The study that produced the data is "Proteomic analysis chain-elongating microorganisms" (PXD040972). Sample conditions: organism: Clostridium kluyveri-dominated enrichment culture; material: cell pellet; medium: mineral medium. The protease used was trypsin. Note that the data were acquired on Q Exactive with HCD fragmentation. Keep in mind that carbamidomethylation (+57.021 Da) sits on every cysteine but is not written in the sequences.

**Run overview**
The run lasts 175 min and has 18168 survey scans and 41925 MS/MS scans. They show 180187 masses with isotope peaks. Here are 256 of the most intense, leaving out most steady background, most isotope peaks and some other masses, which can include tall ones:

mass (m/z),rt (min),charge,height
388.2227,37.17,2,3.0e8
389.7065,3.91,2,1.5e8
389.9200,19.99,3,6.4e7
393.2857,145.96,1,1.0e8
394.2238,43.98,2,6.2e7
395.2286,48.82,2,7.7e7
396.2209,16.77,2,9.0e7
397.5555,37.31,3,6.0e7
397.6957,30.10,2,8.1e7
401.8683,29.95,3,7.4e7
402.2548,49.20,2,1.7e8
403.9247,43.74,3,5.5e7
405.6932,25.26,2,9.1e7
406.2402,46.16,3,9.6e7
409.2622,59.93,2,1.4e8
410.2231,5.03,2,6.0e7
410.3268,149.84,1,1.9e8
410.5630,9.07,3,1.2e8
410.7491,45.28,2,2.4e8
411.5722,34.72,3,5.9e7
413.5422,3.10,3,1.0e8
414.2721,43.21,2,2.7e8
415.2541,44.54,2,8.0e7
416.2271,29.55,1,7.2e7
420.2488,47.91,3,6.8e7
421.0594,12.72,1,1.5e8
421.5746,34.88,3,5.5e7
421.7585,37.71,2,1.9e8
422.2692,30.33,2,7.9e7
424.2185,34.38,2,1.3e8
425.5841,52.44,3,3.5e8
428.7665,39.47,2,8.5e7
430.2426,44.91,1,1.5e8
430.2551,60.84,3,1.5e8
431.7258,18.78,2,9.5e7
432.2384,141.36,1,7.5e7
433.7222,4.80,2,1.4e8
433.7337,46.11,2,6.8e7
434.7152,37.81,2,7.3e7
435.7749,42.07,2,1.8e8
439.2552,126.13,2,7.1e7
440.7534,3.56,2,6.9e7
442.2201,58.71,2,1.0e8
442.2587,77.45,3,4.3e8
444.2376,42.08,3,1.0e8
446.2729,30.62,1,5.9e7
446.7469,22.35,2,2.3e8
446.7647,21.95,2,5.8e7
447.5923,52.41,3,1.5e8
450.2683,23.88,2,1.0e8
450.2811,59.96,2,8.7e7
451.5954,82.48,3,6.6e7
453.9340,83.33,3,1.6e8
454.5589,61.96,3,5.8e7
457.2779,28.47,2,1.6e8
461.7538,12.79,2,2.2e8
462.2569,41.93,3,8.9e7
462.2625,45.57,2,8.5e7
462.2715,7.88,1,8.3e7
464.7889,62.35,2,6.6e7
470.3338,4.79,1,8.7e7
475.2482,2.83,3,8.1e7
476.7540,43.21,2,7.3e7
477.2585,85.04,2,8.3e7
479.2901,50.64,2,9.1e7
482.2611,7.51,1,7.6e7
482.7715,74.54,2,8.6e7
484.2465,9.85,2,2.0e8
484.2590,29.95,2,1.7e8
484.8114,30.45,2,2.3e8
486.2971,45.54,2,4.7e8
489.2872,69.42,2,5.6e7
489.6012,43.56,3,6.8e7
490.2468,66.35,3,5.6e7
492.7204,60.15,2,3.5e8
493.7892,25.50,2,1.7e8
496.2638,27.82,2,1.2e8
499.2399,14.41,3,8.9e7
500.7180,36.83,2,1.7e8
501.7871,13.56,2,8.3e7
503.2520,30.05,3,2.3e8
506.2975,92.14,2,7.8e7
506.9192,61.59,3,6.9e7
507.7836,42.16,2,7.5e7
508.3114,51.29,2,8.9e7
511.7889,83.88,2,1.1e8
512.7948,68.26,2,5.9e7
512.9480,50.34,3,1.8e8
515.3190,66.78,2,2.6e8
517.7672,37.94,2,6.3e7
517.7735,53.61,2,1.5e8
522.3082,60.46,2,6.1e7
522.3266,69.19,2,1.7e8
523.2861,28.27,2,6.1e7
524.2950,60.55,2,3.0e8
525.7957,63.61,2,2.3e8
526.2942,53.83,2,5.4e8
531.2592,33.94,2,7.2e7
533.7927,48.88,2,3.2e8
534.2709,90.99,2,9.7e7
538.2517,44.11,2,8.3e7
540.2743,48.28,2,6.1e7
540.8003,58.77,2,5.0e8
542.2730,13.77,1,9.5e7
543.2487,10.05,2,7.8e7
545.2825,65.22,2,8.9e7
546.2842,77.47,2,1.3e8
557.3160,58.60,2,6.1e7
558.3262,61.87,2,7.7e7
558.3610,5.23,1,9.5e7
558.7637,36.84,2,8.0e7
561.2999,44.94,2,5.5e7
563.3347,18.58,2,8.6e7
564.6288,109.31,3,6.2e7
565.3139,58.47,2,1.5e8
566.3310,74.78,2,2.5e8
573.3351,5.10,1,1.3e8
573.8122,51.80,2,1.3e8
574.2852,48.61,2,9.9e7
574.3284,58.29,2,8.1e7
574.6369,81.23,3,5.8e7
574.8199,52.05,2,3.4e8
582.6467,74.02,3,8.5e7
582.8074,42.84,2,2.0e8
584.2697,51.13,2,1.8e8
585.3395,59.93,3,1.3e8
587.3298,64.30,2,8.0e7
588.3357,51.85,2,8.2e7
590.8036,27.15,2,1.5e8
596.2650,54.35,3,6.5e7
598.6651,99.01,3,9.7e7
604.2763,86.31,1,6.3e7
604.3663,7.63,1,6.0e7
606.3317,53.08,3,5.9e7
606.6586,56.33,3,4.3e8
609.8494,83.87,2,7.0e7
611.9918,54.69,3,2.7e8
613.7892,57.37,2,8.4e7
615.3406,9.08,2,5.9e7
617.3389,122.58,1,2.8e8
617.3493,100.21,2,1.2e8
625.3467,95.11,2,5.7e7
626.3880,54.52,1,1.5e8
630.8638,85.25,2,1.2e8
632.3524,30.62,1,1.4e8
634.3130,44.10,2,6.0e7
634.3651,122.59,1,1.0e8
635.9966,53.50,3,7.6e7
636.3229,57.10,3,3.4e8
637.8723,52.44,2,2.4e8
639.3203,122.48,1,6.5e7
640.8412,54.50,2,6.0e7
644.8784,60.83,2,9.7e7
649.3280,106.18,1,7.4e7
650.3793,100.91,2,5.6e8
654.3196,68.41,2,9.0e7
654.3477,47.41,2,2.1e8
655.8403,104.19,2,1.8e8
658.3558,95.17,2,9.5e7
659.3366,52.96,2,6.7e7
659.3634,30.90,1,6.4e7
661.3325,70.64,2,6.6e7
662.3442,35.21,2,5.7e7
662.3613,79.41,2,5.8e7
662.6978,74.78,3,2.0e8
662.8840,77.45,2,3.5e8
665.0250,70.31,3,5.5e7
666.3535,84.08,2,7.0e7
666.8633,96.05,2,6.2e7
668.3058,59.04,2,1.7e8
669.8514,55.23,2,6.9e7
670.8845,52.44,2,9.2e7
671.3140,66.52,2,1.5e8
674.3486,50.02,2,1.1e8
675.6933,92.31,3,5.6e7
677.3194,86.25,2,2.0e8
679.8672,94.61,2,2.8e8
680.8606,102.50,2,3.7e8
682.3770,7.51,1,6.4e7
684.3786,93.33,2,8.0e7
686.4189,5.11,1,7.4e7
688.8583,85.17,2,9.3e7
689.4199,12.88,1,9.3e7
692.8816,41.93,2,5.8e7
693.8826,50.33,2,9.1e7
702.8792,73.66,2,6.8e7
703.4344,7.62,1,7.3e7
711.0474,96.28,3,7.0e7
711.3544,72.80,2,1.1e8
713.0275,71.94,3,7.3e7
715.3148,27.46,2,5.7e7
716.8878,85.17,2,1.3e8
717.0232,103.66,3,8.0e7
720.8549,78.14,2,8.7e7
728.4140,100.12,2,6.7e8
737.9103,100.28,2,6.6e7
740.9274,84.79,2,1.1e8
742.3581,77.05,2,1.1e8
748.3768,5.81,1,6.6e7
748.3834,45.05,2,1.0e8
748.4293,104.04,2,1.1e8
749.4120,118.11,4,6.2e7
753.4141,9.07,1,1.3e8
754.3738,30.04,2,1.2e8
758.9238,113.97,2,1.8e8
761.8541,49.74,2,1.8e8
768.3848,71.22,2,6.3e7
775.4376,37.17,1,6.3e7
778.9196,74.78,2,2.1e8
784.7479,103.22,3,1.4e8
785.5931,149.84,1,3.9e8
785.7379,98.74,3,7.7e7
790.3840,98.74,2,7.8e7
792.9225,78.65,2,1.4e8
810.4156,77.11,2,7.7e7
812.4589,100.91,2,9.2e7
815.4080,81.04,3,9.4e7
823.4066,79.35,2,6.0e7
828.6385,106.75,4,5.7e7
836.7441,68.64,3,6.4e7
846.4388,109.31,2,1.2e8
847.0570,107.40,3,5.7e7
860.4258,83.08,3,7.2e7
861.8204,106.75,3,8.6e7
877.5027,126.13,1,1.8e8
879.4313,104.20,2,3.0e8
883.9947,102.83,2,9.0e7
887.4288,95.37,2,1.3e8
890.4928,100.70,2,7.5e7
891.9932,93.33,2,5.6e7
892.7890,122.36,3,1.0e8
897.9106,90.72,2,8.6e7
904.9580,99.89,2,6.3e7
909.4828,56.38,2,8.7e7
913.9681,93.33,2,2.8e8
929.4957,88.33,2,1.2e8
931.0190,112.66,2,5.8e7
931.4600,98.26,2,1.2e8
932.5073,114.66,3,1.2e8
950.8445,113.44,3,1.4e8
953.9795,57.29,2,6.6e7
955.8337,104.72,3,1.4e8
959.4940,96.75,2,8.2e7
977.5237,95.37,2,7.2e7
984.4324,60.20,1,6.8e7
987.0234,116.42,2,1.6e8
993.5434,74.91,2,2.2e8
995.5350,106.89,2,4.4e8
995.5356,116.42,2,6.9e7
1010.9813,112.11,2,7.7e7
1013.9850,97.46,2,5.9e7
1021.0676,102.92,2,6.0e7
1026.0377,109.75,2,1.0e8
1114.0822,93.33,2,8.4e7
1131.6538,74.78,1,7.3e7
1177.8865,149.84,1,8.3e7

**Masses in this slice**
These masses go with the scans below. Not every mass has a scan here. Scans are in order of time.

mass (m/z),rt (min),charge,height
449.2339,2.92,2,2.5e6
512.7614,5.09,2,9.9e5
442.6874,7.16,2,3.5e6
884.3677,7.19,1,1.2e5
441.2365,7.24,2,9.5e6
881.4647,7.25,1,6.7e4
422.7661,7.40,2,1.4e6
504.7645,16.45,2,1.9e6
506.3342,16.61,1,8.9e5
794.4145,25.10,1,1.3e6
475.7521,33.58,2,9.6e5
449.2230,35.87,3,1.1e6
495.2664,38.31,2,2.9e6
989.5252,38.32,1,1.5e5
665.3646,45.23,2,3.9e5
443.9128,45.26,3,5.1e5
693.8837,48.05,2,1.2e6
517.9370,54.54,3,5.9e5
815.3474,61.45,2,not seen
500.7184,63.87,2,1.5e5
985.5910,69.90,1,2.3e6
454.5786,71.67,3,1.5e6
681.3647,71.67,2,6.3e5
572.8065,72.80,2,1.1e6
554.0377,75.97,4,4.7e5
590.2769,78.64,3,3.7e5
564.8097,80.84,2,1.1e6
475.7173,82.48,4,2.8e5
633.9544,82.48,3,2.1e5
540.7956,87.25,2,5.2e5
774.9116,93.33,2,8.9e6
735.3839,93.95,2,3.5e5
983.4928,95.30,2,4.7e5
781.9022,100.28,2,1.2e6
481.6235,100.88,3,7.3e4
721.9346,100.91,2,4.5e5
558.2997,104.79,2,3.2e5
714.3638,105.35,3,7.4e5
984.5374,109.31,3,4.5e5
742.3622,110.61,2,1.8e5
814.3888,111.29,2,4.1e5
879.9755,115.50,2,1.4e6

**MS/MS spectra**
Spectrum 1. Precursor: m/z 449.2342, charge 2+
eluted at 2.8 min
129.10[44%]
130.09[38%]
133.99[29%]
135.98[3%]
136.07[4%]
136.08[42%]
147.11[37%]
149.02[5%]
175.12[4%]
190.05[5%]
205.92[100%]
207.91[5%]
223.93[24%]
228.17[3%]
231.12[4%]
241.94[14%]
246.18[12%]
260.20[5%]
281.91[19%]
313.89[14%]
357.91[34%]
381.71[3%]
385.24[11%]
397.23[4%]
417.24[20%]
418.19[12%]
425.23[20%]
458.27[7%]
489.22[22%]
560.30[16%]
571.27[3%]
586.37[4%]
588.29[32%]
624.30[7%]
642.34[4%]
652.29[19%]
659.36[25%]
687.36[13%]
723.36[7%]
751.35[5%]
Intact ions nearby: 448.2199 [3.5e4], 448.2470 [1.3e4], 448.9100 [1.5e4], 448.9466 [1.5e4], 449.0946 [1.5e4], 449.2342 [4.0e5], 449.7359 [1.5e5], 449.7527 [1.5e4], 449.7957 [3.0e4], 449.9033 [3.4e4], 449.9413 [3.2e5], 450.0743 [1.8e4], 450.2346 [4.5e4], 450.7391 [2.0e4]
Peptide call: RM[+15.9949]NAYVK
Confidence in the match: highly likely, 95%
Next best: nothing close
Fragment matches: 129.10: y1-H2O+, 130.09: y1-NH3+, 136.08: imm. Y, 147.11: y1+, 228.17: y2-H2O+, 246.18: y2+, 417.24: precursor-CH4SO++, 418.19: b3+, 425.23: b4-CH4SO+, 489.22: b4+, 588.29: b5-CH4SO+, 652.29: b5+, 687.36: b6-CH4SO+, 723.36: a6+, 751.35: b6+

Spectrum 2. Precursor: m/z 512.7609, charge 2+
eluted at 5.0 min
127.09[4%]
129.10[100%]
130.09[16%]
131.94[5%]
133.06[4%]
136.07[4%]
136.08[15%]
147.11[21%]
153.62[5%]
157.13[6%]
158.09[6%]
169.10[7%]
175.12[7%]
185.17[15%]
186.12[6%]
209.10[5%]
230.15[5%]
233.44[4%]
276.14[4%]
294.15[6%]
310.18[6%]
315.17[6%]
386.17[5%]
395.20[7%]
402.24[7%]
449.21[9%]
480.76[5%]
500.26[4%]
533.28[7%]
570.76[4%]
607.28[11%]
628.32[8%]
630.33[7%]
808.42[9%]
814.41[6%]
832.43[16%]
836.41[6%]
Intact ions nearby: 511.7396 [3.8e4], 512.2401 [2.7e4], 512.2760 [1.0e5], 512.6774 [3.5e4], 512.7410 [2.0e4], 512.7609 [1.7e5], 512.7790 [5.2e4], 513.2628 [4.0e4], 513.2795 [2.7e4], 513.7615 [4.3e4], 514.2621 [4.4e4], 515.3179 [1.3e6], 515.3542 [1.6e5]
Peptide call: KGEIMATM[+15.9949]K
Confidence in the match: almost certain, 99%
Next best: nothing close
Fragment matches: 129.10: y1-H2O+, 130.09: y1-NH3+, 147.11: y1+, 169.10: b2-NH3+, 186.12: b2+, 230.15: y2-CH4SO+, 276.14: y2-H2O+, 294.15: y2+, 315.17: b3+, 395.20: y3+, 402.24: y4-CH4SO+, 449.21: y4-NH3+, 480.76: precursor-CH4SO++, 533.28: y5-CH4SO+, 630.33: b6+, 814.41: b8-CH4SO+, 832.43: y8-CH4SO+

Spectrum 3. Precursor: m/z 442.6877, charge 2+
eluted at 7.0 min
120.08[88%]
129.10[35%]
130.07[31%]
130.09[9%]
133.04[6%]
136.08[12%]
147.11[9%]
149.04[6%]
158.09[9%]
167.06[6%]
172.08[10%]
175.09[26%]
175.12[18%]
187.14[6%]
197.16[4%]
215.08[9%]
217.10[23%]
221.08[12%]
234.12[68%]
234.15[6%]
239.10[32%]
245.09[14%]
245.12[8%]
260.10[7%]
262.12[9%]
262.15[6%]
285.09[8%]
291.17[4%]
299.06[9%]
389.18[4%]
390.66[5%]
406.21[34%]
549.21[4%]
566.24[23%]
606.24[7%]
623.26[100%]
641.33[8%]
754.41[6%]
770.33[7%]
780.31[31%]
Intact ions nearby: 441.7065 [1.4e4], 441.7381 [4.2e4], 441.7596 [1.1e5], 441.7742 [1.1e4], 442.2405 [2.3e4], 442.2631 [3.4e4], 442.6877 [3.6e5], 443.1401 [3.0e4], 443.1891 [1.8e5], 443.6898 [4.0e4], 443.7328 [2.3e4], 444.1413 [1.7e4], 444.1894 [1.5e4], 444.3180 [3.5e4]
Peptide call: NFGCGSSR
Confidence in the match: almost certain, 99%
Next best: nothing close
Fragment matches: 120.08: imm. F, 133.04: imm. C(cam), 158.09: y1-NH3+, 175.12: y1+, 234.12: a2+, 245.09: b2-NH3+, 245.12: y2-NH3+, 262.12: b2+, 262.15: y2+, 389.18: y4-NH3+, 406.21: y4+, 549.21: y5-NH3+, 566.24: y5+, 606.24: y6-NH3+, 623.26: y6+, 770.33: y7+

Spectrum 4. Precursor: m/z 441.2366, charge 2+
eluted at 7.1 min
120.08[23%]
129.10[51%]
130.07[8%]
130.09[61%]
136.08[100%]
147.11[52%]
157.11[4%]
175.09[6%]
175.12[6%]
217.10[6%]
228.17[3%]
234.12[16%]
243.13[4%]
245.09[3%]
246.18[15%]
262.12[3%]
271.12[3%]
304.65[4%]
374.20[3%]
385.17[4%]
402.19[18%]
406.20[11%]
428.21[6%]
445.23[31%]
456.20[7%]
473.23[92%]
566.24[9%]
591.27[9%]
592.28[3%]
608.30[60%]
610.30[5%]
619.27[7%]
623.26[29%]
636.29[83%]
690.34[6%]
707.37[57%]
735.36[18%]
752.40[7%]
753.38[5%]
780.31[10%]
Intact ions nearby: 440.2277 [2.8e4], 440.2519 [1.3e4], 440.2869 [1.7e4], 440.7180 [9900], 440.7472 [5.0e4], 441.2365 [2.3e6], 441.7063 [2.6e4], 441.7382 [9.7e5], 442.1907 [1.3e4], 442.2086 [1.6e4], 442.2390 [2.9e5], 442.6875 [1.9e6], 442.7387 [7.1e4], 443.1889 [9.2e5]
Relative to scan 1, this peptide measures about 16.00 Da lighter. The peaks in common include that scan's y1+ and y2+. Moved by the same mass: that scan's b3+ to 402.19, b4+ to 473.23, b5+ to 636.29, b6+ to 735.36.
Peptide call: RMNAYVK
Confidence in the match: almost certain, 98%
Next best: nothing close
Fragment matches: 129.10: y1-H2O+, 130.09: y1-NH3+, 136.08: imm. Y, 147.11: y1+, 228.17: y2-H2O+, 246.18: y2+, 271.12: b2-NH3+, 374.20: a3+, 385.17: b3-NH3+, 402.19: b3+, 445.23: a4+, 456.20: b4-NH3+, 473.23: b4+, 608.30: a5+, 619.27: b5-NH3+, 636.29: b5+, 707.37: a6+, 735.36: b6+

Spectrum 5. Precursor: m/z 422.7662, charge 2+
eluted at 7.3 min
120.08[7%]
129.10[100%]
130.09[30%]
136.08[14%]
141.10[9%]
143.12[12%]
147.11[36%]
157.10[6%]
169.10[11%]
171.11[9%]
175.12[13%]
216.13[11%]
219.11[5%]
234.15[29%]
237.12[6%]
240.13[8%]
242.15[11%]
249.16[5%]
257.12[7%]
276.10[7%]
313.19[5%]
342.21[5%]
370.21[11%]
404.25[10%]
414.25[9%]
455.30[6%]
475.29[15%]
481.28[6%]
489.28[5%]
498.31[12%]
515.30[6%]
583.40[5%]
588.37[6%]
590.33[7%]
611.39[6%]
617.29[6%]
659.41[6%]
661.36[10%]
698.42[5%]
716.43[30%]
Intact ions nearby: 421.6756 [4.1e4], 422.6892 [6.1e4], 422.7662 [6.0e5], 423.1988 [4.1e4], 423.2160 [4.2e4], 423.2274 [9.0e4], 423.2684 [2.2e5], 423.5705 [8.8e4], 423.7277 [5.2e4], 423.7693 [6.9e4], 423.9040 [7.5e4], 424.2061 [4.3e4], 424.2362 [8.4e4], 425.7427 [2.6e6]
Peptide call: KGAIAGISK
Confidence in the match: almost certain, 99%
Next best: nothing close
Fragment matches: 129.10: y1-H2O+, 130.09: y1-NH3+, 143.12: int(GI-CO), 147.11: y1+, 169.10: b2-NH3+, 171.11: int(GI), 216.13: y2-H2O+, 234.15: y2+, 240.13: b3-NH3+, 242.15: int(GAI), 313.19: int(GAIA), 404.25: y4+, 414.25: precursor-NH3++, 475.29: y5+, 481.28: b6-NH3+, 498.31: b6+, 583.40: a7+, 588.37: y6+, 611.39: b7+, 659.41: y7+, 698.42: b8+, 716.43: y8+

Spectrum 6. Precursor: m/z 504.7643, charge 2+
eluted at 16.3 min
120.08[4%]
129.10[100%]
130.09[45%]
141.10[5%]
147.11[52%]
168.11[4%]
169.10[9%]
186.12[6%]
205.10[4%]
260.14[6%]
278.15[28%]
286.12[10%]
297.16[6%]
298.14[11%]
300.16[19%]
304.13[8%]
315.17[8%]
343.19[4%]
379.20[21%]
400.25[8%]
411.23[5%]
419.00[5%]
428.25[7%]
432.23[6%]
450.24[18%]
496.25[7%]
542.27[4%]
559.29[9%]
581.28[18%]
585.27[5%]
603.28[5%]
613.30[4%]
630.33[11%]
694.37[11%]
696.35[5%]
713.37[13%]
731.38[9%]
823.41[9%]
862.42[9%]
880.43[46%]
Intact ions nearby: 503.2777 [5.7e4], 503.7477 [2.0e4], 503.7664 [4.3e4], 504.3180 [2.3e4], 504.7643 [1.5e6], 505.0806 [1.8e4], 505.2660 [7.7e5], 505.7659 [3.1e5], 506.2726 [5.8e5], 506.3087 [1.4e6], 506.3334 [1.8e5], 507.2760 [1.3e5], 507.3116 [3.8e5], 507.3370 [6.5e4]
Compared with scan 2, the neutral mass is about 15.99 Da lighter. The peaks in common include that scan's b2+, b3+, b6+ and y1+. Moved by the same mass: that scan's y2+ to 278.15, y3+ to 379.20.
Peptide call: KGEIMATMK
Confidence in the match: almost certain, 99%
Next best: nothing close
Fragment matches: 129.10: y1-H2O+, 130.09: y1-NH3+, 147.11: y1+, 168.11: b2-H2O+, 169.10: b2-NH3+, 186.12: b2+, 260.14: y2-H2O+, 278.15: y2+, 286.12: int(MAT-H2O), 297.16: b3-H2O+, 298.14: b3-NH3+, 300.16: int(GEI), 304.13: int(MAT), 315.17: b3+, 379.20: y3+, 400.25: a4+, 411.23: b4-NH3+, 428.25: b4+, 432.23: y4-H2O+, 450.24: y4+, 496.25: precursor-NH3++, 542.27: b5-NH3+, 559.29: b5+, 581.28: y5+, 613.30: b6-NH3+, 630.33: b6+, 694.37: y6+, 713.37: b7-H2O+, 731.38: b7+, 823.41: y7+, 862.42: b8+, 880.43: y8+

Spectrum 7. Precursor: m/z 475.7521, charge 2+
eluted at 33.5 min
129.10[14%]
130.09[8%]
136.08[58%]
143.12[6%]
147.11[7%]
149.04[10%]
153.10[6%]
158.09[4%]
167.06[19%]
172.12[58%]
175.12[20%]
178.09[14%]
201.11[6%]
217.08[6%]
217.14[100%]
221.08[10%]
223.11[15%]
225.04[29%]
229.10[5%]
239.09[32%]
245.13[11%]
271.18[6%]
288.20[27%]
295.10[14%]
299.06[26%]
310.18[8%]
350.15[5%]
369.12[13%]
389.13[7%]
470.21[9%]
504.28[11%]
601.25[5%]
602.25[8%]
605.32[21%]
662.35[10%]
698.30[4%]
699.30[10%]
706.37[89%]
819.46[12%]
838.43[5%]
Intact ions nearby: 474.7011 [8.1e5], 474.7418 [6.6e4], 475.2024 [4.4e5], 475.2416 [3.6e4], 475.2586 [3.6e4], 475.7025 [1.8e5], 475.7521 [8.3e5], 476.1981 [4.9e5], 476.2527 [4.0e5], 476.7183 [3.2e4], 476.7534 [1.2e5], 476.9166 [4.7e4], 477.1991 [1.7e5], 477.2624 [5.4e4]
Peptide call: MITTSEIR
Confidence in the match: almost certain, 99%
Next best: nothing close
Fragment matches: 158.09: y1-NH3+, 175.12: y1+, 217.08: int(SE), 217.14: a2+, 245.13: b2+, 271.18: y2-NH3+, 288.20: y2+, 504.28: y4+, 605.32: y5+, 706.37: y6+, 819.46: y7+

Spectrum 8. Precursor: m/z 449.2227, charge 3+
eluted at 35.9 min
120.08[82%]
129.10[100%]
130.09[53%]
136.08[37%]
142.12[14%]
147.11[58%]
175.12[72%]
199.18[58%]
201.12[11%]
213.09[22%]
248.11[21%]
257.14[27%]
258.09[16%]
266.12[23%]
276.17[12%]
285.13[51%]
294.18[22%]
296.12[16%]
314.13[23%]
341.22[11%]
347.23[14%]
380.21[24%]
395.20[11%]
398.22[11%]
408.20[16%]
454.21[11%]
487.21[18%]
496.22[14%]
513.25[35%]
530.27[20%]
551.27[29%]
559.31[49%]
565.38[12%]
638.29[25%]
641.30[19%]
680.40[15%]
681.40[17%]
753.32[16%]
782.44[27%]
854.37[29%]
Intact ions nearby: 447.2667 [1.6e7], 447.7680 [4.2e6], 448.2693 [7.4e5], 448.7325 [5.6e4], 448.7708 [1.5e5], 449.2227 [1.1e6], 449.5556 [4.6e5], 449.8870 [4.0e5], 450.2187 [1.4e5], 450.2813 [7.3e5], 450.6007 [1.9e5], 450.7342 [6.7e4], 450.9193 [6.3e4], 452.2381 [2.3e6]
Peptide call: IIGAHTDSPCFK
Confidence in the match: almost certain, 99%
Next best: nothing close
Fragment matches: 120.08: imm. F, 129.10: y1-H2O+, 130.09: y1-NH3+, 147.11: y1+, 199.18: a2+, 266.12: int(GAH), 276.17: y2-H2O+, 294.18: y2+, 454.21: y3+, 487.21: y8-H2O++, 496.22: y8++, 551.27: y4+, 638.29: y5+, 753.32: y6+, 854.37: y7+

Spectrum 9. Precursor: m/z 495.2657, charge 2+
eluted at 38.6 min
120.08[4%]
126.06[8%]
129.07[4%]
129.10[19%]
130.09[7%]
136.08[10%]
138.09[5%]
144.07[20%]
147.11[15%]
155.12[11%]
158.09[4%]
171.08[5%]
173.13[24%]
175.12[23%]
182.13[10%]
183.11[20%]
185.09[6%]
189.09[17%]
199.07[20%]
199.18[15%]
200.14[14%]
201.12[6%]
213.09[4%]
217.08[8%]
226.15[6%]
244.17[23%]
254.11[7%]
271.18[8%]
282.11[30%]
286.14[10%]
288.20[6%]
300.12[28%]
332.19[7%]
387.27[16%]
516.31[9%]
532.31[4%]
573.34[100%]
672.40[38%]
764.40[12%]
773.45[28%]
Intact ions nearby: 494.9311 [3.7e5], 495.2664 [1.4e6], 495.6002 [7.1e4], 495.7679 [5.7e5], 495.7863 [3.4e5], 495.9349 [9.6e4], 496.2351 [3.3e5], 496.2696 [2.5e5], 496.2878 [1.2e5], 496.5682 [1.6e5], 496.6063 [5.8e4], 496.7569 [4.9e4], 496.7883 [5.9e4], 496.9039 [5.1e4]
Peptide call: DTTVGEVIR
Confidence in the match: almost certain, 99%
Next best: nothing close
Fragment matches: 158.09: y1-NH3+, 173.13: int(TV-CO), 175.12: y1+, 183.11: int(TV-H2O), 189.09: a2+, 199.07: b2-H2O+, 201.12: int(TV), 217.08: b2+, 271.18: y2-NH3+, 286.14: int(VGE), 288.20: y2+, 300.12: b3-H2O+, 387.27: y3+, 516.31: y4+, 573.34: y5+, 672.40: y6+, 773.45: y7+

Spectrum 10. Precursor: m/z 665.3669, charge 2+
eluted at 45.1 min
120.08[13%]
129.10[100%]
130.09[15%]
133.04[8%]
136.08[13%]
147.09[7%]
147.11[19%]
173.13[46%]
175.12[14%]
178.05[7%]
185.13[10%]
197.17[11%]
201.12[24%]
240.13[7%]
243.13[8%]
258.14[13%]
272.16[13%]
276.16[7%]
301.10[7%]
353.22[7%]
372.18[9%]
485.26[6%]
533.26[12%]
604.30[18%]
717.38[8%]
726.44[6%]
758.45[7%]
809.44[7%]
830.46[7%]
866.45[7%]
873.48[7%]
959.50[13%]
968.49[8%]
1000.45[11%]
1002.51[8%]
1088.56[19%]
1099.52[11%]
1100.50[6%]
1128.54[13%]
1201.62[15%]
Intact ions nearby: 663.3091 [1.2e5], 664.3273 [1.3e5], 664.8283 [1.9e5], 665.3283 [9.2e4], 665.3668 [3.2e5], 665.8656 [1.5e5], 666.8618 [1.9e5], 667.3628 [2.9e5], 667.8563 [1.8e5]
Peptide call: KLEELIAEQEK
Confidence in the match: almost certain, 99%
Next best: nothing close
Fragment matches: 129.10: y1-H2O+, 130.09: y1-NH3+, 147.11: y1+, 258.14: y2-H2O+, 276.16: y2+, 353.22: b3-H2O+, 372.18: int(LEE), 485.26: int(LEEL), 533.26: y4+, 604.30: y5+, 717.38: y6+, 726.44: b6+, 830.46: y7+, 959.50: y8+, 1088.56: y9+, 1201.62: y10+

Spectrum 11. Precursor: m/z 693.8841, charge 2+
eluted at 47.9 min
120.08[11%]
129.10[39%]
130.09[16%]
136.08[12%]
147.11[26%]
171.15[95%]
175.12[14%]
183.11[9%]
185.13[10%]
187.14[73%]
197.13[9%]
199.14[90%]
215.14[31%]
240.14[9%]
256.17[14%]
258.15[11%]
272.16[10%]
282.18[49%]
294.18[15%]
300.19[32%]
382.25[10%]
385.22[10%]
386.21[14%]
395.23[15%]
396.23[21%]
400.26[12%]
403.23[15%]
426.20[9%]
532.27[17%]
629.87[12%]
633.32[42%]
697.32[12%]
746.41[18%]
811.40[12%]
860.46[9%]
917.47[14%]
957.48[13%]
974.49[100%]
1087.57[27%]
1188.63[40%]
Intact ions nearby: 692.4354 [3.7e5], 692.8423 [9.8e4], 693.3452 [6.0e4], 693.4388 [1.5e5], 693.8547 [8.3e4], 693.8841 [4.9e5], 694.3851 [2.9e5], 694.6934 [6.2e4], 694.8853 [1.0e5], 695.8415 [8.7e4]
Peptide call: VVTLGGNLTEQQK
Confidence in the match: almost certain, 99%
Next best: nothing close
Fragment matches: 129.10: y1-H2O+, 130.09: y1-NH3+, 147.11: y1+, 171.15: a2+, 187.14: int(TL-CO), 197.13: int(TL-H2O), 199.14: b2+, 215.14: int(TL), 258.15: y2-NH3+, 272.16: int(TLG), 282.18: b3-H2O+, 300.19: b3+, 385.22: y3-H2O+, 386.21: y3-NH3+, 403.23: y3+, 532.27: y4+, 633.32: y5+, 746.41: y6+, 860.46: y7+, 917.47: y8+, 974.49: y9+, 1087.57: y10+, 1188.63: y11+

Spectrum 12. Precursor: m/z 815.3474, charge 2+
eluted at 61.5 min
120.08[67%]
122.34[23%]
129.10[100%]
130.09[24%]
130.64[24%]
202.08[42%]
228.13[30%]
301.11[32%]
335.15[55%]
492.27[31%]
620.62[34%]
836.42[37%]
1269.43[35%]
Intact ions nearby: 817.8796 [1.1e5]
Peptide call: no reliable match

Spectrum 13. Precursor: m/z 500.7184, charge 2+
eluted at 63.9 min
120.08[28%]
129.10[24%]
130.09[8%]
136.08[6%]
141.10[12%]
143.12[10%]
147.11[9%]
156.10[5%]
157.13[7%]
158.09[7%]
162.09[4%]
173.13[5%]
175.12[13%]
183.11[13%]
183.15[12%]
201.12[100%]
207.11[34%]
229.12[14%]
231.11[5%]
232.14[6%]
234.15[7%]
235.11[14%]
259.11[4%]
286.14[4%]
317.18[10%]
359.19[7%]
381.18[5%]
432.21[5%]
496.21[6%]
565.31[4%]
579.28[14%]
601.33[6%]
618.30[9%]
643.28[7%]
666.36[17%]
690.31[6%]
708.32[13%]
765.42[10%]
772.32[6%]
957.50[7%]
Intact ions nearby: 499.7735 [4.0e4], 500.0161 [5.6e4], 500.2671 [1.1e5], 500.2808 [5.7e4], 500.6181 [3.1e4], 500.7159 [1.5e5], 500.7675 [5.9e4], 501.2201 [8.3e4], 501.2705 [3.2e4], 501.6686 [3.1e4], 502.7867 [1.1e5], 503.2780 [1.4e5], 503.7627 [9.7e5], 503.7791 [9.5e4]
Peptide call: DLEFDM[+15.9949]SK
Confidence in the match: almost certain, 99%
Next best: nothing close
Fragment matches: 120.08: imm. F, 129.10: y1-H2O+, 130.09: y1-NH3+, 147.11: y1+, 201.12: a2+, 229.12: b2+, 234.15: y2+, 317.18: y3-CH4SO+, 381.18: y3+, 432.21: y4-CH4SO+, 496.21: y4+, 579.28: y5-CH4SO+, 643.28: y5+, 708.32: y6-CH4SO+, 772.32: y6+

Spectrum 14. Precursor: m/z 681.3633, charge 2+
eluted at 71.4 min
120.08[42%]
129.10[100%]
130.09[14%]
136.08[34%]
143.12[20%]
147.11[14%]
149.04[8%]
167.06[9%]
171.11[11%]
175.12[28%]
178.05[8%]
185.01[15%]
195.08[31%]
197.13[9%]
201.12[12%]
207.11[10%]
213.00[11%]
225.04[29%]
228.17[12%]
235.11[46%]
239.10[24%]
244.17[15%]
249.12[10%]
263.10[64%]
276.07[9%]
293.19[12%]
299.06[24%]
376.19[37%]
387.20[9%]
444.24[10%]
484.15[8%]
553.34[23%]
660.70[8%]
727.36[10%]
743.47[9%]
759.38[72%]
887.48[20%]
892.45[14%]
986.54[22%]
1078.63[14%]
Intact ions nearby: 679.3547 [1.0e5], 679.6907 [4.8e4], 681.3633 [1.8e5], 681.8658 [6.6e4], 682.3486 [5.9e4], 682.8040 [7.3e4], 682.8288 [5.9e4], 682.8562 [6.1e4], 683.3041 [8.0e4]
Peptide call: DFIVKPFQPDR
Confidence in the match: almost certain, 99%
Next best: nothing close
Fragment matches: 120.08: imm. F, 175.12: y1+, 235.11: a2+, 263.10: b2+, 376.19: b3+, 387.20: y3+, 444.24: y7++, 759.38: y6+, 887.48: y7+, 986.54: y8+

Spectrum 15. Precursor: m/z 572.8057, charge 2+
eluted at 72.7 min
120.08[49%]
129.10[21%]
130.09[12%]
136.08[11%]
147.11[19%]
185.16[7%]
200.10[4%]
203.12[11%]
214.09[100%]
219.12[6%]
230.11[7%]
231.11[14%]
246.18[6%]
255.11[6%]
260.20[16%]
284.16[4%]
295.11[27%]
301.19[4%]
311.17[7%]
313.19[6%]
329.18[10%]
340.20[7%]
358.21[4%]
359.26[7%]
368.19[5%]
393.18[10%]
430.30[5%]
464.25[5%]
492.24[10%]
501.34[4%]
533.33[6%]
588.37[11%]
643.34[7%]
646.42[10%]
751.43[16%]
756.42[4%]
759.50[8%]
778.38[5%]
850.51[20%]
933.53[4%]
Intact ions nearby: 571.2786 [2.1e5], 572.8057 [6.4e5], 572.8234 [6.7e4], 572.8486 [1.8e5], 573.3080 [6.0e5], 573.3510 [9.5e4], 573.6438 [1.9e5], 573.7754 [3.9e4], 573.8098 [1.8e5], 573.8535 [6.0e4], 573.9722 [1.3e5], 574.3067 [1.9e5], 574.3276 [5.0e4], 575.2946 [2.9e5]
Peptide call: FM[+15.9949]VYSAAVLK
Confidence in the match: almost certain, 99%
Next best: nothing close
Fragment matches: 120.08: imm. F, 129.10: y1-H2O+, 130.09: y1-NH3+, 136.08: imm. Y, 147.11: y1+, 230.11: int(SAA), 231.11: b2-CH4SO+, 260.20: y2+, 295.11: b2+, 329.18: int(SAAV), 359.26: y3+, 393.18: int(YSAA), 430.30: y4+, 501.34: y5+, 588.37: y6+, 751.43: y7+, 850.51: y8+

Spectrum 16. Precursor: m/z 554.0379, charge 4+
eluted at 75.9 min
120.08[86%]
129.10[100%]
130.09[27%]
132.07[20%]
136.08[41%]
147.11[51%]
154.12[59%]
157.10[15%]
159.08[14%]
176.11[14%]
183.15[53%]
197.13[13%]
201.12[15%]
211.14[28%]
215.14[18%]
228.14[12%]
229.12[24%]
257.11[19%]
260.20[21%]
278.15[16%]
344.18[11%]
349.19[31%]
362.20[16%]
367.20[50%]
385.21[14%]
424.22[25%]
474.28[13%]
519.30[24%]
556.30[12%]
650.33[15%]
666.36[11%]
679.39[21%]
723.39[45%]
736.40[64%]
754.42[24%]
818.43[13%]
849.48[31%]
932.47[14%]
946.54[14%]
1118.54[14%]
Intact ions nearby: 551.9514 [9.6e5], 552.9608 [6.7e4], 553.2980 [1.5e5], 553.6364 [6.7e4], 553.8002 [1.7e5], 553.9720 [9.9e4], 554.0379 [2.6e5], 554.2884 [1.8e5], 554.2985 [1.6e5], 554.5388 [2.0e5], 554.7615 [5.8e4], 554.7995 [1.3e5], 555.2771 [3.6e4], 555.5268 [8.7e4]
Peptide call: FVIHTVGPIMGEGNEDEKLK
Confidence in the match: highly likely, 90%
Next best: nothing close
Fragment matches: 120.08: imm. F, 129.10: y1-H2O+, 130.09: y1-NH3+, 147.11: y1+, 260.20: y2+, 754.42: b7+, 932.47: y8+, 1118.54: y10+

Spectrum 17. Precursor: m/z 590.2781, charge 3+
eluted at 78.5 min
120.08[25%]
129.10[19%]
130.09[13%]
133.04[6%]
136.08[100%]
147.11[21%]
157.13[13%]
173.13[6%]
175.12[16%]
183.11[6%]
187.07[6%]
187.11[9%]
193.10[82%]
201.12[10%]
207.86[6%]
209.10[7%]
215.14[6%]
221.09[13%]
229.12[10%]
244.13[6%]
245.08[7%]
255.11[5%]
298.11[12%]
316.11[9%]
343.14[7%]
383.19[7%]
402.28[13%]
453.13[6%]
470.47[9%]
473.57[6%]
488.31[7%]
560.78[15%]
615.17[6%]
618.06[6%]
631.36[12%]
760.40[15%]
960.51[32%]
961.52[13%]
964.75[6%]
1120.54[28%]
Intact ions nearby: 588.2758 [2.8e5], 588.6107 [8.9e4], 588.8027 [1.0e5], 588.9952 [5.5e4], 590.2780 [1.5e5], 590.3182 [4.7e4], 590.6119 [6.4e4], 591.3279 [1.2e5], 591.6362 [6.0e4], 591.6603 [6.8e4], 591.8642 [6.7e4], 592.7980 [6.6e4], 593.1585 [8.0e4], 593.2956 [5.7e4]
Peptide call: GYEDAICSIENDKVR
Confidence in the match: almost certain, 99%
Next best: nothing close
Fragment matches: 133.04: imm. C(cam), 136.08: imm. Y, 173.13: int(SI-CO), 175.12: y1+, 183.11: int(SI-H2O), 187.07: int(DA), 193.10: a2+, 201.12: int(SI), 221.09: b2+, 244.13: int(DK), 245.08: int(ED), 298.11: int(EDA-H2O), 316.11: int(EDA), 402.28: y3+, 560.78: y9++, 631.36: y5+, 760.40: y6+, 960.51: y8+, 1120.54: y9+

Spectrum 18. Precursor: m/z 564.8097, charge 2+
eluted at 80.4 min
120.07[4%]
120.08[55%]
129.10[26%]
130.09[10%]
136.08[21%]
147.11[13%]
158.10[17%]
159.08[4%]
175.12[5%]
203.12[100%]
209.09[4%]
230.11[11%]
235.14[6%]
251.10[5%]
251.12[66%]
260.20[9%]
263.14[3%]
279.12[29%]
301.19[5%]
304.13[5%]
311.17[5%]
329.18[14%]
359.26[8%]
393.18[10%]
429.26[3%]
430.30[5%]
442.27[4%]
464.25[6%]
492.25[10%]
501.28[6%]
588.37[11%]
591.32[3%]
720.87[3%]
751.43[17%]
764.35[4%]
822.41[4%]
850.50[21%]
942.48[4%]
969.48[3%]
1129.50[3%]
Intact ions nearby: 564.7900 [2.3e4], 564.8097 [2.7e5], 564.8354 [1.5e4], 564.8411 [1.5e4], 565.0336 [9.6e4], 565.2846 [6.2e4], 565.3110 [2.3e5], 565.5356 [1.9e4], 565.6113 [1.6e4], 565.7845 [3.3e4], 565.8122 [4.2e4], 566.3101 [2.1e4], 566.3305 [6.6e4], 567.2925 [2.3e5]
Against scan 15, this peptide measures about 15.99 Da lighter. The peaks in common include scan 15's y1+, y2+, y3+, y4+, y6+, y7+ and y8+. Shifted by that mass: scan 15's b2+ to 279.12.
Peptide call: FMVYSAAVLK
Confidence in the match: almost certain, 99%
Next best: nothing close
Fragment matches: 120.08: imm. F, 129.10: y1-H2O+, 130.09: y1-NH3+, 136.08: imm. Y, 147.11: y1+, 159.08: int(SA), 230.11: int(SAA), 235.14: int(VY-CO), 251.12: a2+, 260.20: y2+, 263.14: int(VY), 279.12: b2+, 329.18: int(SAAV), 359.26: y3+, 393.18: int(YSAA), 430.30: y4+, 588.37: y6+, 751.43: y7+, 850.50: y8+

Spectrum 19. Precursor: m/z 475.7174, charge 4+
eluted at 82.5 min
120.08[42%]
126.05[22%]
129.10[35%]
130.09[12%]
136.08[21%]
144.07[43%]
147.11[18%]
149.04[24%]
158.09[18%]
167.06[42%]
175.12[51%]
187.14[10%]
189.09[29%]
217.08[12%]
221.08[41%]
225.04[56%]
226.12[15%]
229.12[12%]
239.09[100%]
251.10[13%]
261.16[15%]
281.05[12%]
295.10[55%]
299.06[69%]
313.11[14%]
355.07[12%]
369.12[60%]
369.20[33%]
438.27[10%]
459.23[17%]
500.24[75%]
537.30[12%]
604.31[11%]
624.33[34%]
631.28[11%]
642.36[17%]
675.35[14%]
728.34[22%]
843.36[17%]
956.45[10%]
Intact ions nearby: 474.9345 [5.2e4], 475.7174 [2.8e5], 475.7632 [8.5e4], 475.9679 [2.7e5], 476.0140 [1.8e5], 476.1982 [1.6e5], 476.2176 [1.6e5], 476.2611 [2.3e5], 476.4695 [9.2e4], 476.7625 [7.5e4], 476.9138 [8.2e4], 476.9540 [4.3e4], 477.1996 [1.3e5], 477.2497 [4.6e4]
Peptide call: DTIDSLHEFNPMMGHR
Confidence in the match: highly likely, 90%
Next best: nothing close
Fragment matches: 120.08: imm. F, 158.09: y1-NH3+, 175.12: y1+, 189.09: a2+, 217.08: b2+, 369.20: y3+, 500.24: y4+, 631.28: y5+, 728.34: y6+

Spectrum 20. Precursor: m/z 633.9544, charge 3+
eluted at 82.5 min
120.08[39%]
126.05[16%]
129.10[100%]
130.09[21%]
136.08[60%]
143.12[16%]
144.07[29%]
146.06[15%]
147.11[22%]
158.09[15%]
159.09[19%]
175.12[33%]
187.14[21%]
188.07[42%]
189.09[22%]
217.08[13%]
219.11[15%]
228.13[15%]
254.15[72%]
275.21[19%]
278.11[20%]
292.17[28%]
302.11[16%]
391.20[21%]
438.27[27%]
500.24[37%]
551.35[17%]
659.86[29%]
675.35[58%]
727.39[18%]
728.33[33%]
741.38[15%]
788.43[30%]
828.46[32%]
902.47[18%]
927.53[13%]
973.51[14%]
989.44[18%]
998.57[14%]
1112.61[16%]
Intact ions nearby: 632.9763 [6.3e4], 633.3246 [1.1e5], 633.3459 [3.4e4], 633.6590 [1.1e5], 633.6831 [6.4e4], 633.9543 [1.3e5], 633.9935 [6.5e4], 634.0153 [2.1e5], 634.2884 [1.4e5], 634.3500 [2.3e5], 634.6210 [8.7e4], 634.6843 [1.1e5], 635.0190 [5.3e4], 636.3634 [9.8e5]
The same neutral mass as scan 19, at another charge and at about the same time. Recurring here: that scan's b2+, y1+, y4+ and y6+.
Peptide call: DTIDSLHEFNPMMGHR
Confidence in the match: highly likely, 90%
Next best: nothing close
Fragment matches: 120.08: imm. F, 158.09: y1-NH3+, 175.12: y1+, 189.09: a2+, 217.08: b2+, 500.24: y4+, 728.33: y6+, 989.44: y8+
Likely co-fragmented peptide: KAFAEGAINAVNYIYKK, charge 3, m/z 634.02; its peaks: 147.11: y1+, 275.21: y2+, 438.27: y3+, 551.35: y4+, 675.35: b7+, 788.43: b8+, 828.46: y6+, 902.47: b9+, 927.53: y7+, 973.51: b10+, 998.57: y8+, 1112.61: y9+

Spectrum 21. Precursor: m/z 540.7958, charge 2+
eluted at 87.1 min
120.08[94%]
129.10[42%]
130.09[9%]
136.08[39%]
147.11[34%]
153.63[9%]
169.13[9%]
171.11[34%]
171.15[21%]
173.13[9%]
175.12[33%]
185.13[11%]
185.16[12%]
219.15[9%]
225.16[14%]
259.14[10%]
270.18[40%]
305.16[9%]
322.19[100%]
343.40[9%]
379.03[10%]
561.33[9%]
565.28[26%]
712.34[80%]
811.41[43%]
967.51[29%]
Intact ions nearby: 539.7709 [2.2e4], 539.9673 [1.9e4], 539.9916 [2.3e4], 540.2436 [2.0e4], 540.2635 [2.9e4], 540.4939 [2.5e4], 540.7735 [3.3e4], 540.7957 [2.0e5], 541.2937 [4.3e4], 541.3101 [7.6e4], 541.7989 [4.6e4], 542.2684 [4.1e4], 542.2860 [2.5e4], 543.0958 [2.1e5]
Peptide call: LGVVFQDFR
Confidence in the match: almost certain, 99%
Next best: nothing close
Fragment matches: 120.08: imm. F, 171.11: b2+, 175.12: y1+, 270.18: b3+, 305.16: y2-NH3+, 322.19: y2+, 565.28: y4+, 712.34: y5+, 811.41: y6+, 967.51: y8+

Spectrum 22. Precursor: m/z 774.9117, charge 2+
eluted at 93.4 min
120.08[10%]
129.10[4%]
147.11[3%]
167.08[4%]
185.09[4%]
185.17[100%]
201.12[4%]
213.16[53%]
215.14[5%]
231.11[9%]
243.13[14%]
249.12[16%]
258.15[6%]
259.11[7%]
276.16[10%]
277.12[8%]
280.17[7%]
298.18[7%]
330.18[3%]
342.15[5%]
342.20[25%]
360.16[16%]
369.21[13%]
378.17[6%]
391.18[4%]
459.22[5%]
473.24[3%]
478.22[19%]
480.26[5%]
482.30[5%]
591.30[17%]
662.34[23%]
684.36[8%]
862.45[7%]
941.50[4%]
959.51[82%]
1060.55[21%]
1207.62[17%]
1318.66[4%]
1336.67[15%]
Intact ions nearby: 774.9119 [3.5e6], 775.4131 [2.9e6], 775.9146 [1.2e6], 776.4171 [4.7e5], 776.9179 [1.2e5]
Peptide call: VIEFTPSIALSDEK
Confidence in the match: almost certain, 99%
Next best: nothing close
Fragment matches: 120.08: imm. F, 129.10: y1-H2O+, 147.11: y1+, 167.08: int(PS-H2O), 185.09: int(PS), 185.17: a2+, 201.12: int(SI), 213.16: b2+, 215.14: int(IE-CO), 231.11: int(FT-H2O), 243.13: int(IE), 249.12: int(FT), 258.15: y2-H2O+, 259.11: int(EF-H2O), 276.16: y2+, 277.12: int(EF), 280.17: int(PSI-H2O), 298.18: int(PSI), 342.20: b3+, 360.16: int(EFT-H2O), 369.21: int(PSIA), 378.17: int(EFT), 391.18: y3+, 478.22: y4+, 480.26: y9++, 482.30: int(PSIAL), 591.30: y5+, 662.34: y6+, 862.45: y8+, 941.50: y9-H2O+, 959.51: y9+, 1060.55: y10+, 1207.62: y11+, 1318.66: y12-H2O+, 1336.67: y12+

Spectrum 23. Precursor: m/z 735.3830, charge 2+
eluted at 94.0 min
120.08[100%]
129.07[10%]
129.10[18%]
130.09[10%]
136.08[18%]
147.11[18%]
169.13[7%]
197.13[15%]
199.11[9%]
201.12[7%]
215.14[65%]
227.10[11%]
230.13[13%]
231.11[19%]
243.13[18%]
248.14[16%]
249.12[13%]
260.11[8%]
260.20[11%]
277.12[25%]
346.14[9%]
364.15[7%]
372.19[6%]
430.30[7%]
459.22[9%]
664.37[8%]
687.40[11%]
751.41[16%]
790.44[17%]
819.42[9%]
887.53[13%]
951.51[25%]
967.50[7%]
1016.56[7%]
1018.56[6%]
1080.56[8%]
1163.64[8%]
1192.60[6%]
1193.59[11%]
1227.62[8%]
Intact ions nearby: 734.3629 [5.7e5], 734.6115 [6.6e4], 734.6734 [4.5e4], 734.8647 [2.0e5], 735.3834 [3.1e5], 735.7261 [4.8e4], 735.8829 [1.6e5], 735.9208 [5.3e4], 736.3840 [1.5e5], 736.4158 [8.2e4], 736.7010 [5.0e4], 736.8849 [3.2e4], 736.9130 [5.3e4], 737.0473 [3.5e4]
Peptide call: EIFESLSSM[+15.9949]GIIK
Confidence in the match: almost certain, 99%
Next best: nothing close
Fragment matches: 120.08: imm. F, 129.10: y1-H2O+, 130.09: y1-NH3+, 147.11: y1+, 201.12: int(SL), 215.14: a2+, 243.13: b2+, 249.12: int(FE-CO), 260.20: y2+, 277.12: int(FE), 346.14: int(FES-H2O), 364.15: int(FES), 372.19: b3-H2O+, 430.30: y4+, 664.37: y6+, 687.40: y7-CH4SO+, 751.41: y7+, 951.51: y9+, 1016.56: y10-CH4SO+, 1080.56: y10+, 1227.62: y11+

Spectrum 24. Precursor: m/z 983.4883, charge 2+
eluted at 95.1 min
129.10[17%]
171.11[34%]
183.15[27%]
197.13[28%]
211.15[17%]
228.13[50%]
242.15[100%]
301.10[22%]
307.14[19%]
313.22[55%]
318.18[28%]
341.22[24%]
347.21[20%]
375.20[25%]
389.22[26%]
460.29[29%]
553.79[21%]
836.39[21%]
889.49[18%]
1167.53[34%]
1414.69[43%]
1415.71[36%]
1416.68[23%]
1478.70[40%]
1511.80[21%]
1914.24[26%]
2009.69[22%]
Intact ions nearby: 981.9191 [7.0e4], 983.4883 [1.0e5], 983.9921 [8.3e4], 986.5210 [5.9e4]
Peptide call: LGAVFPLTGDVSVM[+15.9949]GQACK
Confidence in the match: highly likely, 90%
Next best: nothing close
Fragment matches: 129.10: y1-H2O+, 171.11: b2+, 228.13: int(GAV), 242.15: b3+, 307.14: y2+, 313.22: a4+, 318.18: int(AVF), 341.22: b4+, 375.20: int(GAVF), 1414.69: y14-CH4SO+, 1478.70: y14+

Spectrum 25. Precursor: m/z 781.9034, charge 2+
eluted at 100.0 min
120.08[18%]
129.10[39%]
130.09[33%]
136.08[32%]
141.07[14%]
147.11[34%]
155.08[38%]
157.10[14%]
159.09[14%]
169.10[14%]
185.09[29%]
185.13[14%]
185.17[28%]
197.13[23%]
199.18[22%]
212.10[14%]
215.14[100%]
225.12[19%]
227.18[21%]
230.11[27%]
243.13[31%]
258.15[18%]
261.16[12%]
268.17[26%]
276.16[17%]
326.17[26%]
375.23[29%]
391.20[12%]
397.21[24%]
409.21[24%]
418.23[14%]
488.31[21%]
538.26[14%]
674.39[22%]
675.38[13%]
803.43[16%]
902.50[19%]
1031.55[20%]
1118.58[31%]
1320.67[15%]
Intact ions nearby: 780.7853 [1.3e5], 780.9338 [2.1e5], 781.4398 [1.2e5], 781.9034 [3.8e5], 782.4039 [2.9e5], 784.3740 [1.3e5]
Peptide call: ELTTSEVEWIVEK
Confidence in the match: almost certain, 99%
Next best: nothing close
Fragment matches: 129.10: y1-H2O+, 130.09: y1-NH3+, 147.11: y1+, 159.09: imm. W, 215.14: a2+, 225.12: b2-H2O+, 243.13: b2+, 258.15: y2-H2O+, 276.16: y2+, 326.17: b3-H2O+, 375.23: y3+, 488.31: y4+, 674.39: y5+, 803.43: y6+, 902.50: y7+, 1031.55: y8+, 1118.58: y9+, 1320.67: y11+

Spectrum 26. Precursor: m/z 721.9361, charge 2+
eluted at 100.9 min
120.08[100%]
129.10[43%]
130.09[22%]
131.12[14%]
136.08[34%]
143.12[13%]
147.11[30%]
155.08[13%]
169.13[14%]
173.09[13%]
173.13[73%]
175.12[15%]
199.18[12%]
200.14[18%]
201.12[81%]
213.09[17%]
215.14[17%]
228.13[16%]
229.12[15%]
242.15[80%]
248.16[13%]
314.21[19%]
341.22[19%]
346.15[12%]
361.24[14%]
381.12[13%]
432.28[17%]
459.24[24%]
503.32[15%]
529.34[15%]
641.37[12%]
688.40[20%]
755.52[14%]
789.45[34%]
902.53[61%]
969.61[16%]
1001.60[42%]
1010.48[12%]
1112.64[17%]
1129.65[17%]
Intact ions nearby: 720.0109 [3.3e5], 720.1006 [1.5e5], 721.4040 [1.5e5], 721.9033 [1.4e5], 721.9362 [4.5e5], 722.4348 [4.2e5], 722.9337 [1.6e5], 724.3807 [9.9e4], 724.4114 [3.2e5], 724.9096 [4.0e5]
Peptide call: SIIQVITGQAALTK
Confidence in the match: highly likely, 90%
Next best: nothing close
Fragment matches: 129.10: y1-H2O+, 130.09: y1-NH3+, 147.11: y1+, 173.13: a2+, 200.14: int(QV-CO), 201.12: b2+, 215.14: int(IT), 228.13: int(QV), 242.15: int(IQ), 248.16: y2+, 314.21: b3+, 341.22: int(IQV), 361.24: y3+, 432.28: y4+, 503.32: y5+, 688.40: y7+, 789.45: y8+, 902.53: y9+, 1001.60: y10+, 1112.64: y11-NH3+, 1129.65: y11+

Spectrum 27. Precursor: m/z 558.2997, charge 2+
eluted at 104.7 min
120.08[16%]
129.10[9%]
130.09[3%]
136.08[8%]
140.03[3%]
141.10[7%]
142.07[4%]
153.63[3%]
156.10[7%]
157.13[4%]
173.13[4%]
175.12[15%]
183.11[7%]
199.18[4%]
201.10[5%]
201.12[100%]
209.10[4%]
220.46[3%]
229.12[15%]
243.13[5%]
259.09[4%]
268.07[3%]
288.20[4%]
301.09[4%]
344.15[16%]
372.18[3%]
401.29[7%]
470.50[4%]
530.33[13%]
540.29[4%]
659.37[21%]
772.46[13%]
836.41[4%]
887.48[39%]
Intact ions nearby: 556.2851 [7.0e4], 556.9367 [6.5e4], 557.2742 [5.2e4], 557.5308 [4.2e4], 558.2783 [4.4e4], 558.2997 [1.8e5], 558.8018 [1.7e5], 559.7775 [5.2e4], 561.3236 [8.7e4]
Peptide call: DIDIEELIR
Confidence in the match: almost certain, 99%
Next best: nothing close
Fragment matches: 175.12: y1+, 201.12: a2+, 229.12: b2+, 243.13: int(IE), 259.09: int(EE), 288.20: y2+, 344.15: b3+, 372.18: int(IEE), 401.29: y3+, 530.33: y4+, 659.37: y5+, 772.46: y6+, 887.48: y7+

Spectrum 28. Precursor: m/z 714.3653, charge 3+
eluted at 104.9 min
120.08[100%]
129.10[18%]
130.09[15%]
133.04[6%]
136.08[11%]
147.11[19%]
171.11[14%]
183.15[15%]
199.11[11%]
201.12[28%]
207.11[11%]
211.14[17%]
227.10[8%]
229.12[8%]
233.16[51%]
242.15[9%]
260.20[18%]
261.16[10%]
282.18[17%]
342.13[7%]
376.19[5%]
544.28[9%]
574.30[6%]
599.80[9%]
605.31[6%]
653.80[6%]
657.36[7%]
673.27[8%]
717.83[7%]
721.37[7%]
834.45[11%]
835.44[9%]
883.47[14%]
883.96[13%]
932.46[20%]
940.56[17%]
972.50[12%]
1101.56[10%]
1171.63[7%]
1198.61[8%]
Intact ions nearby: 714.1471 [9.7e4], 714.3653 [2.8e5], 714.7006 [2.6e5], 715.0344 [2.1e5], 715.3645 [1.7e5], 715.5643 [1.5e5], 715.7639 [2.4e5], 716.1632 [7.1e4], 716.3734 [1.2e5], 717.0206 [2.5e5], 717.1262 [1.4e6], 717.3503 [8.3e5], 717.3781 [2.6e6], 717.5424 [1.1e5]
Peptide call: FLDPPLHEFLPTETEDIK
Confidence in the match: highly likely, 90%
Next best: nothing close
Fragment matches: 120.08: imm. F, 129.10: y1-H2O+, 130.09: y1-NH3+, 147.11: y1+, 171.11: int(PT-CO), 183.15: int(PL-CO), 199.11: int(PT), 201.12: int(LD-CO), 211.14: int(PL), 229.12: int(LD), 233.16: a2+, 260.20: y2+, 261.16: b2+, 376.19: b3+, 574.30: int(PPLHE), 605.31: y5+, 673.27: int(PTETED), 721.37: int(PPLHEF), 883.47: y15++, 932.46: y8+

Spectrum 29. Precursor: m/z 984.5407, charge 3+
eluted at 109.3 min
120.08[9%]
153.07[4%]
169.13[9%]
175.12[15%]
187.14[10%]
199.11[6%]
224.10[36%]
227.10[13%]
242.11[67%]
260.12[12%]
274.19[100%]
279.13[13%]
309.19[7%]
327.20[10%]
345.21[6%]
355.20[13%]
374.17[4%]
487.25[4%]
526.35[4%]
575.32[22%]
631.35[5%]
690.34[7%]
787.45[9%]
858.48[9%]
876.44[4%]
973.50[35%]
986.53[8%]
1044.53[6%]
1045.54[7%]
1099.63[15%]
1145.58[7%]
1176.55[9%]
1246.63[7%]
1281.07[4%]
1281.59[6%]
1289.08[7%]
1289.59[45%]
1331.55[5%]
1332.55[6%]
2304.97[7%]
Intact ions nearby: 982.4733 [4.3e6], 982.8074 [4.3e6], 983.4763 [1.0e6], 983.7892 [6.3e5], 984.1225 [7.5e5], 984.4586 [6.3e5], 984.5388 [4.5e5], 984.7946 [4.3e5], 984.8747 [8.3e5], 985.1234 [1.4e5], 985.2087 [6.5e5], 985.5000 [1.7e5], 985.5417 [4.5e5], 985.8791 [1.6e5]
Peptide call: RAGIKPEQVDEVIFGNVIQAGVGQSLAR
Confidence in the match: highly likely, 90%
Next best: nothing close
Fragment matches: 120.08: imm. F, 175.12: y1+, 526.35: b5+, 631.35: y6+, 787.45: y8+, 858.48: y9+, 986.53: y10+, 1099.63: y11+

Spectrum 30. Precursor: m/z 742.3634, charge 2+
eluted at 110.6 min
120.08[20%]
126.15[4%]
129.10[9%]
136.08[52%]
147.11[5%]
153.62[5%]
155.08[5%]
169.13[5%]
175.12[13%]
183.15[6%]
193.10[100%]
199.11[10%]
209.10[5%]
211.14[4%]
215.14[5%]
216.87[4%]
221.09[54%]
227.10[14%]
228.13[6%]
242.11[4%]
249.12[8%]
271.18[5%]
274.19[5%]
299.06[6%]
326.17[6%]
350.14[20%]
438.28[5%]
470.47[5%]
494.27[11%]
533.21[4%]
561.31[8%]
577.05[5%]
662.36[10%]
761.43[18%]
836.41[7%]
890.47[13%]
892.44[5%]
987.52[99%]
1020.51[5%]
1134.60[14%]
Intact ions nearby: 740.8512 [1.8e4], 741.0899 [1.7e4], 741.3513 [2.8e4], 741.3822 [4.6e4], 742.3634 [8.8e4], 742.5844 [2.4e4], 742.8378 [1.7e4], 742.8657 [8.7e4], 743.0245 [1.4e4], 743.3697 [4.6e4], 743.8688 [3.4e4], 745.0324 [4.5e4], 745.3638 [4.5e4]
Peptide call: GYEFPEVTSWIR
Confidence in the match: almost certain, 99%
Next best: nothing close
Fragment matches: 120.08: imm. F, 136.08: imm. Y, 175.12: y1+, 193.10: a2+, 199.11: int(PE-CO), 221.09: b2+, 227.10: int(PE), 271.18: y2-NH3+, 350.14: b3+, 494.27: y8++, 561.31: y4+, 662.36: y5+, 761.43: y6+, 890.47: y7+, 987.52: y8+, 1134.60: y9+

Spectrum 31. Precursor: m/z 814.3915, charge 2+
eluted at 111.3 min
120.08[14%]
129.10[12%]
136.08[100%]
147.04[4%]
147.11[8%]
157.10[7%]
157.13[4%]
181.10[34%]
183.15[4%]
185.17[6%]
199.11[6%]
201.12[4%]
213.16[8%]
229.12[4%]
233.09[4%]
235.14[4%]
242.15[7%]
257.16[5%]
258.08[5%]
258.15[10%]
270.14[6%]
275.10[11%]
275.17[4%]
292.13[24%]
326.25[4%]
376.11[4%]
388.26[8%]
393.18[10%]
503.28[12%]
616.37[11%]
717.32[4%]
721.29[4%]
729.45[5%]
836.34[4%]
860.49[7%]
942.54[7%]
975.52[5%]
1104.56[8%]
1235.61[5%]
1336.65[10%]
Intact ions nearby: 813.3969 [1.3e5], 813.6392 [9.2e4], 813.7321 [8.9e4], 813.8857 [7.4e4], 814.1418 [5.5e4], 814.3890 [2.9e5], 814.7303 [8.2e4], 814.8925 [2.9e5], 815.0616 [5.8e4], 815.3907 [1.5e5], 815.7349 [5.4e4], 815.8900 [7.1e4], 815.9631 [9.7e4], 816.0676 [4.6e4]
Peptide call: YQTMEDMLLDLQK
Confidence in the match: almost certain, 99%
Next best: nothing close
Fragment matches: 129.10: y1-H2O+, 136.08: imm. Y, 147.11: y1+, 201.12: int(LD-CO), 229.12: int(LD), 233.09: int(TM), 242.15: int(LQ), 257.16: y2-H2O+, 258.15: y2-NH3+, 275.10: b2-NH3+, 275.17: y2+, 292.13: b2+, 376.11: int(MED), 388.26: y3+, 393.18: b3+, 503.28: y4+, 616.37: y5+, 729.45: y6+, 860.49: y7+, 975.52: y8+, 1104.56: y9+, 1235.61: y10+, 1336.65: y11+

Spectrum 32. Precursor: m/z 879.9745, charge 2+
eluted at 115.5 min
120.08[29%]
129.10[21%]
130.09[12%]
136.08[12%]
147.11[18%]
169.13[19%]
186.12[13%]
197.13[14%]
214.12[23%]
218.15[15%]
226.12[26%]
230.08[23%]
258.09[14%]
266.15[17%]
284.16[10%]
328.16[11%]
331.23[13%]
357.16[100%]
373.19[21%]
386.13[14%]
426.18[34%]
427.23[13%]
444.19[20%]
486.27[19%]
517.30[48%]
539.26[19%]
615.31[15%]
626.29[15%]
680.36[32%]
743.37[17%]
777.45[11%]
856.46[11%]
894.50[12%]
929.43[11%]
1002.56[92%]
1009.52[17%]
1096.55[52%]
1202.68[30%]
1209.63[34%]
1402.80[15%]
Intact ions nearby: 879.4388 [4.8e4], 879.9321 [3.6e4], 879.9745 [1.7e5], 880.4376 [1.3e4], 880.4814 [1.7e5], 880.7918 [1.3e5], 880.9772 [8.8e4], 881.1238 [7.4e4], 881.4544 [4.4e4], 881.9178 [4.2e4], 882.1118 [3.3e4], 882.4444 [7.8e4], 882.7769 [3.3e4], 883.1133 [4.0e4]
Peptide call: CPVSISIPQFIEQIK
Confidence in the match: almost certain, 99%
Next best: nothing close
Fragment matches: 120.08: imm. F, 129.10: y1-H2O+, 130.09: y1-NH3+, 147.11: y1+, 169.13: int(PV-CO), 197.13: int(PV), 226.12: int(PQ), 258.09: b2+, 266.15: int(PVS-H2O), 284.16: int(PVS), 357.16: b3+, 373.19: int(PQF), 426.18: b4-H2O+, 444.19: b4+, 486.27: int(IPQF), 517.30: y4+, 539.26: b5-H2O+, 615.31: int(PQFIE), 626.29: b6-H2O+, 743.37: int(PQFIEQ), 777.45: y6+, 1002.56: y8+, 1202.68: y10+, 1402.80: y12+

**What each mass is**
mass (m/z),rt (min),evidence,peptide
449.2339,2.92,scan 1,RM[+15.9949]NAYVK
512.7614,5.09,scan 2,KGEIMATM[+15.9949]K
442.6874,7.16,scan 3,NFGCGSSR
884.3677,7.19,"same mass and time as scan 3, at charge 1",NFGCGSSR
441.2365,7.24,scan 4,RMNAYVK
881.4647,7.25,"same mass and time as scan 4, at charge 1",RMNAYVK
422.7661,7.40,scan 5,KGAIAGISK
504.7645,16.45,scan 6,KGEIMATMK
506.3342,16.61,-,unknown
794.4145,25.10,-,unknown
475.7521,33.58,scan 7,MITTSEIR
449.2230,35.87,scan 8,IIGAHTDSPCFK
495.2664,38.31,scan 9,DTTVGEVIR
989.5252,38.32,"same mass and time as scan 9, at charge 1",DTTVGEVIR
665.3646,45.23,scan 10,KLEELIAEQEK
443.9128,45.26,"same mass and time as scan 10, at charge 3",KLEELIAEQEK
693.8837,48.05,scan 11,VVTLGGNLTEQQK
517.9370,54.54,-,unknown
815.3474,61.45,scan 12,unknown
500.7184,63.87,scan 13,DLEFDM[+15.9949]SK
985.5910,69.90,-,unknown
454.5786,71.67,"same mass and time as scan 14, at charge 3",DFIVKPFQPDR
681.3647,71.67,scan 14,DFIVKPFQPDR
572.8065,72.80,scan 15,FM[+15.9949]VYSAAVLK
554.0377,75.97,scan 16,FVIHTVGPIMGEGNEDEKLK
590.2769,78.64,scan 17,GYEDAICSIENDKVR
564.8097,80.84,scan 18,FMVYSAAVLK
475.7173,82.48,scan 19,DTIDSLHEFNPMMGHR
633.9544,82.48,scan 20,DTIDSLHEFNPMMGHR
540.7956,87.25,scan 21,LGVVFQDFR
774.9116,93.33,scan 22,VIEFTPSIALSDEK
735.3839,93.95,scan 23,EIFESLSSM[+15.9949]GIIK
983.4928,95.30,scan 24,LGAVFPLTGDVSVM[+15.9949]GQACK
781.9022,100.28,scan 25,ELTTSEVEWIVEK
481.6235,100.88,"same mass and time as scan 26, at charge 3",SIIQVITGQAALTK
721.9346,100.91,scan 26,SIIQVITGQAALTK
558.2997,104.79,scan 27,DIDIEELIR
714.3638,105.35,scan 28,FLDPPLHEFLPTETEDIK
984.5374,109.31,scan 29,RAGIKPEQVDEVIFGNVIQAGVGQSLAR
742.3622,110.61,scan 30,GYEFPEVTSWIR
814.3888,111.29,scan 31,YQTMEDMLLDLQK
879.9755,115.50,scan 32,CPVSISIPQFIEQIK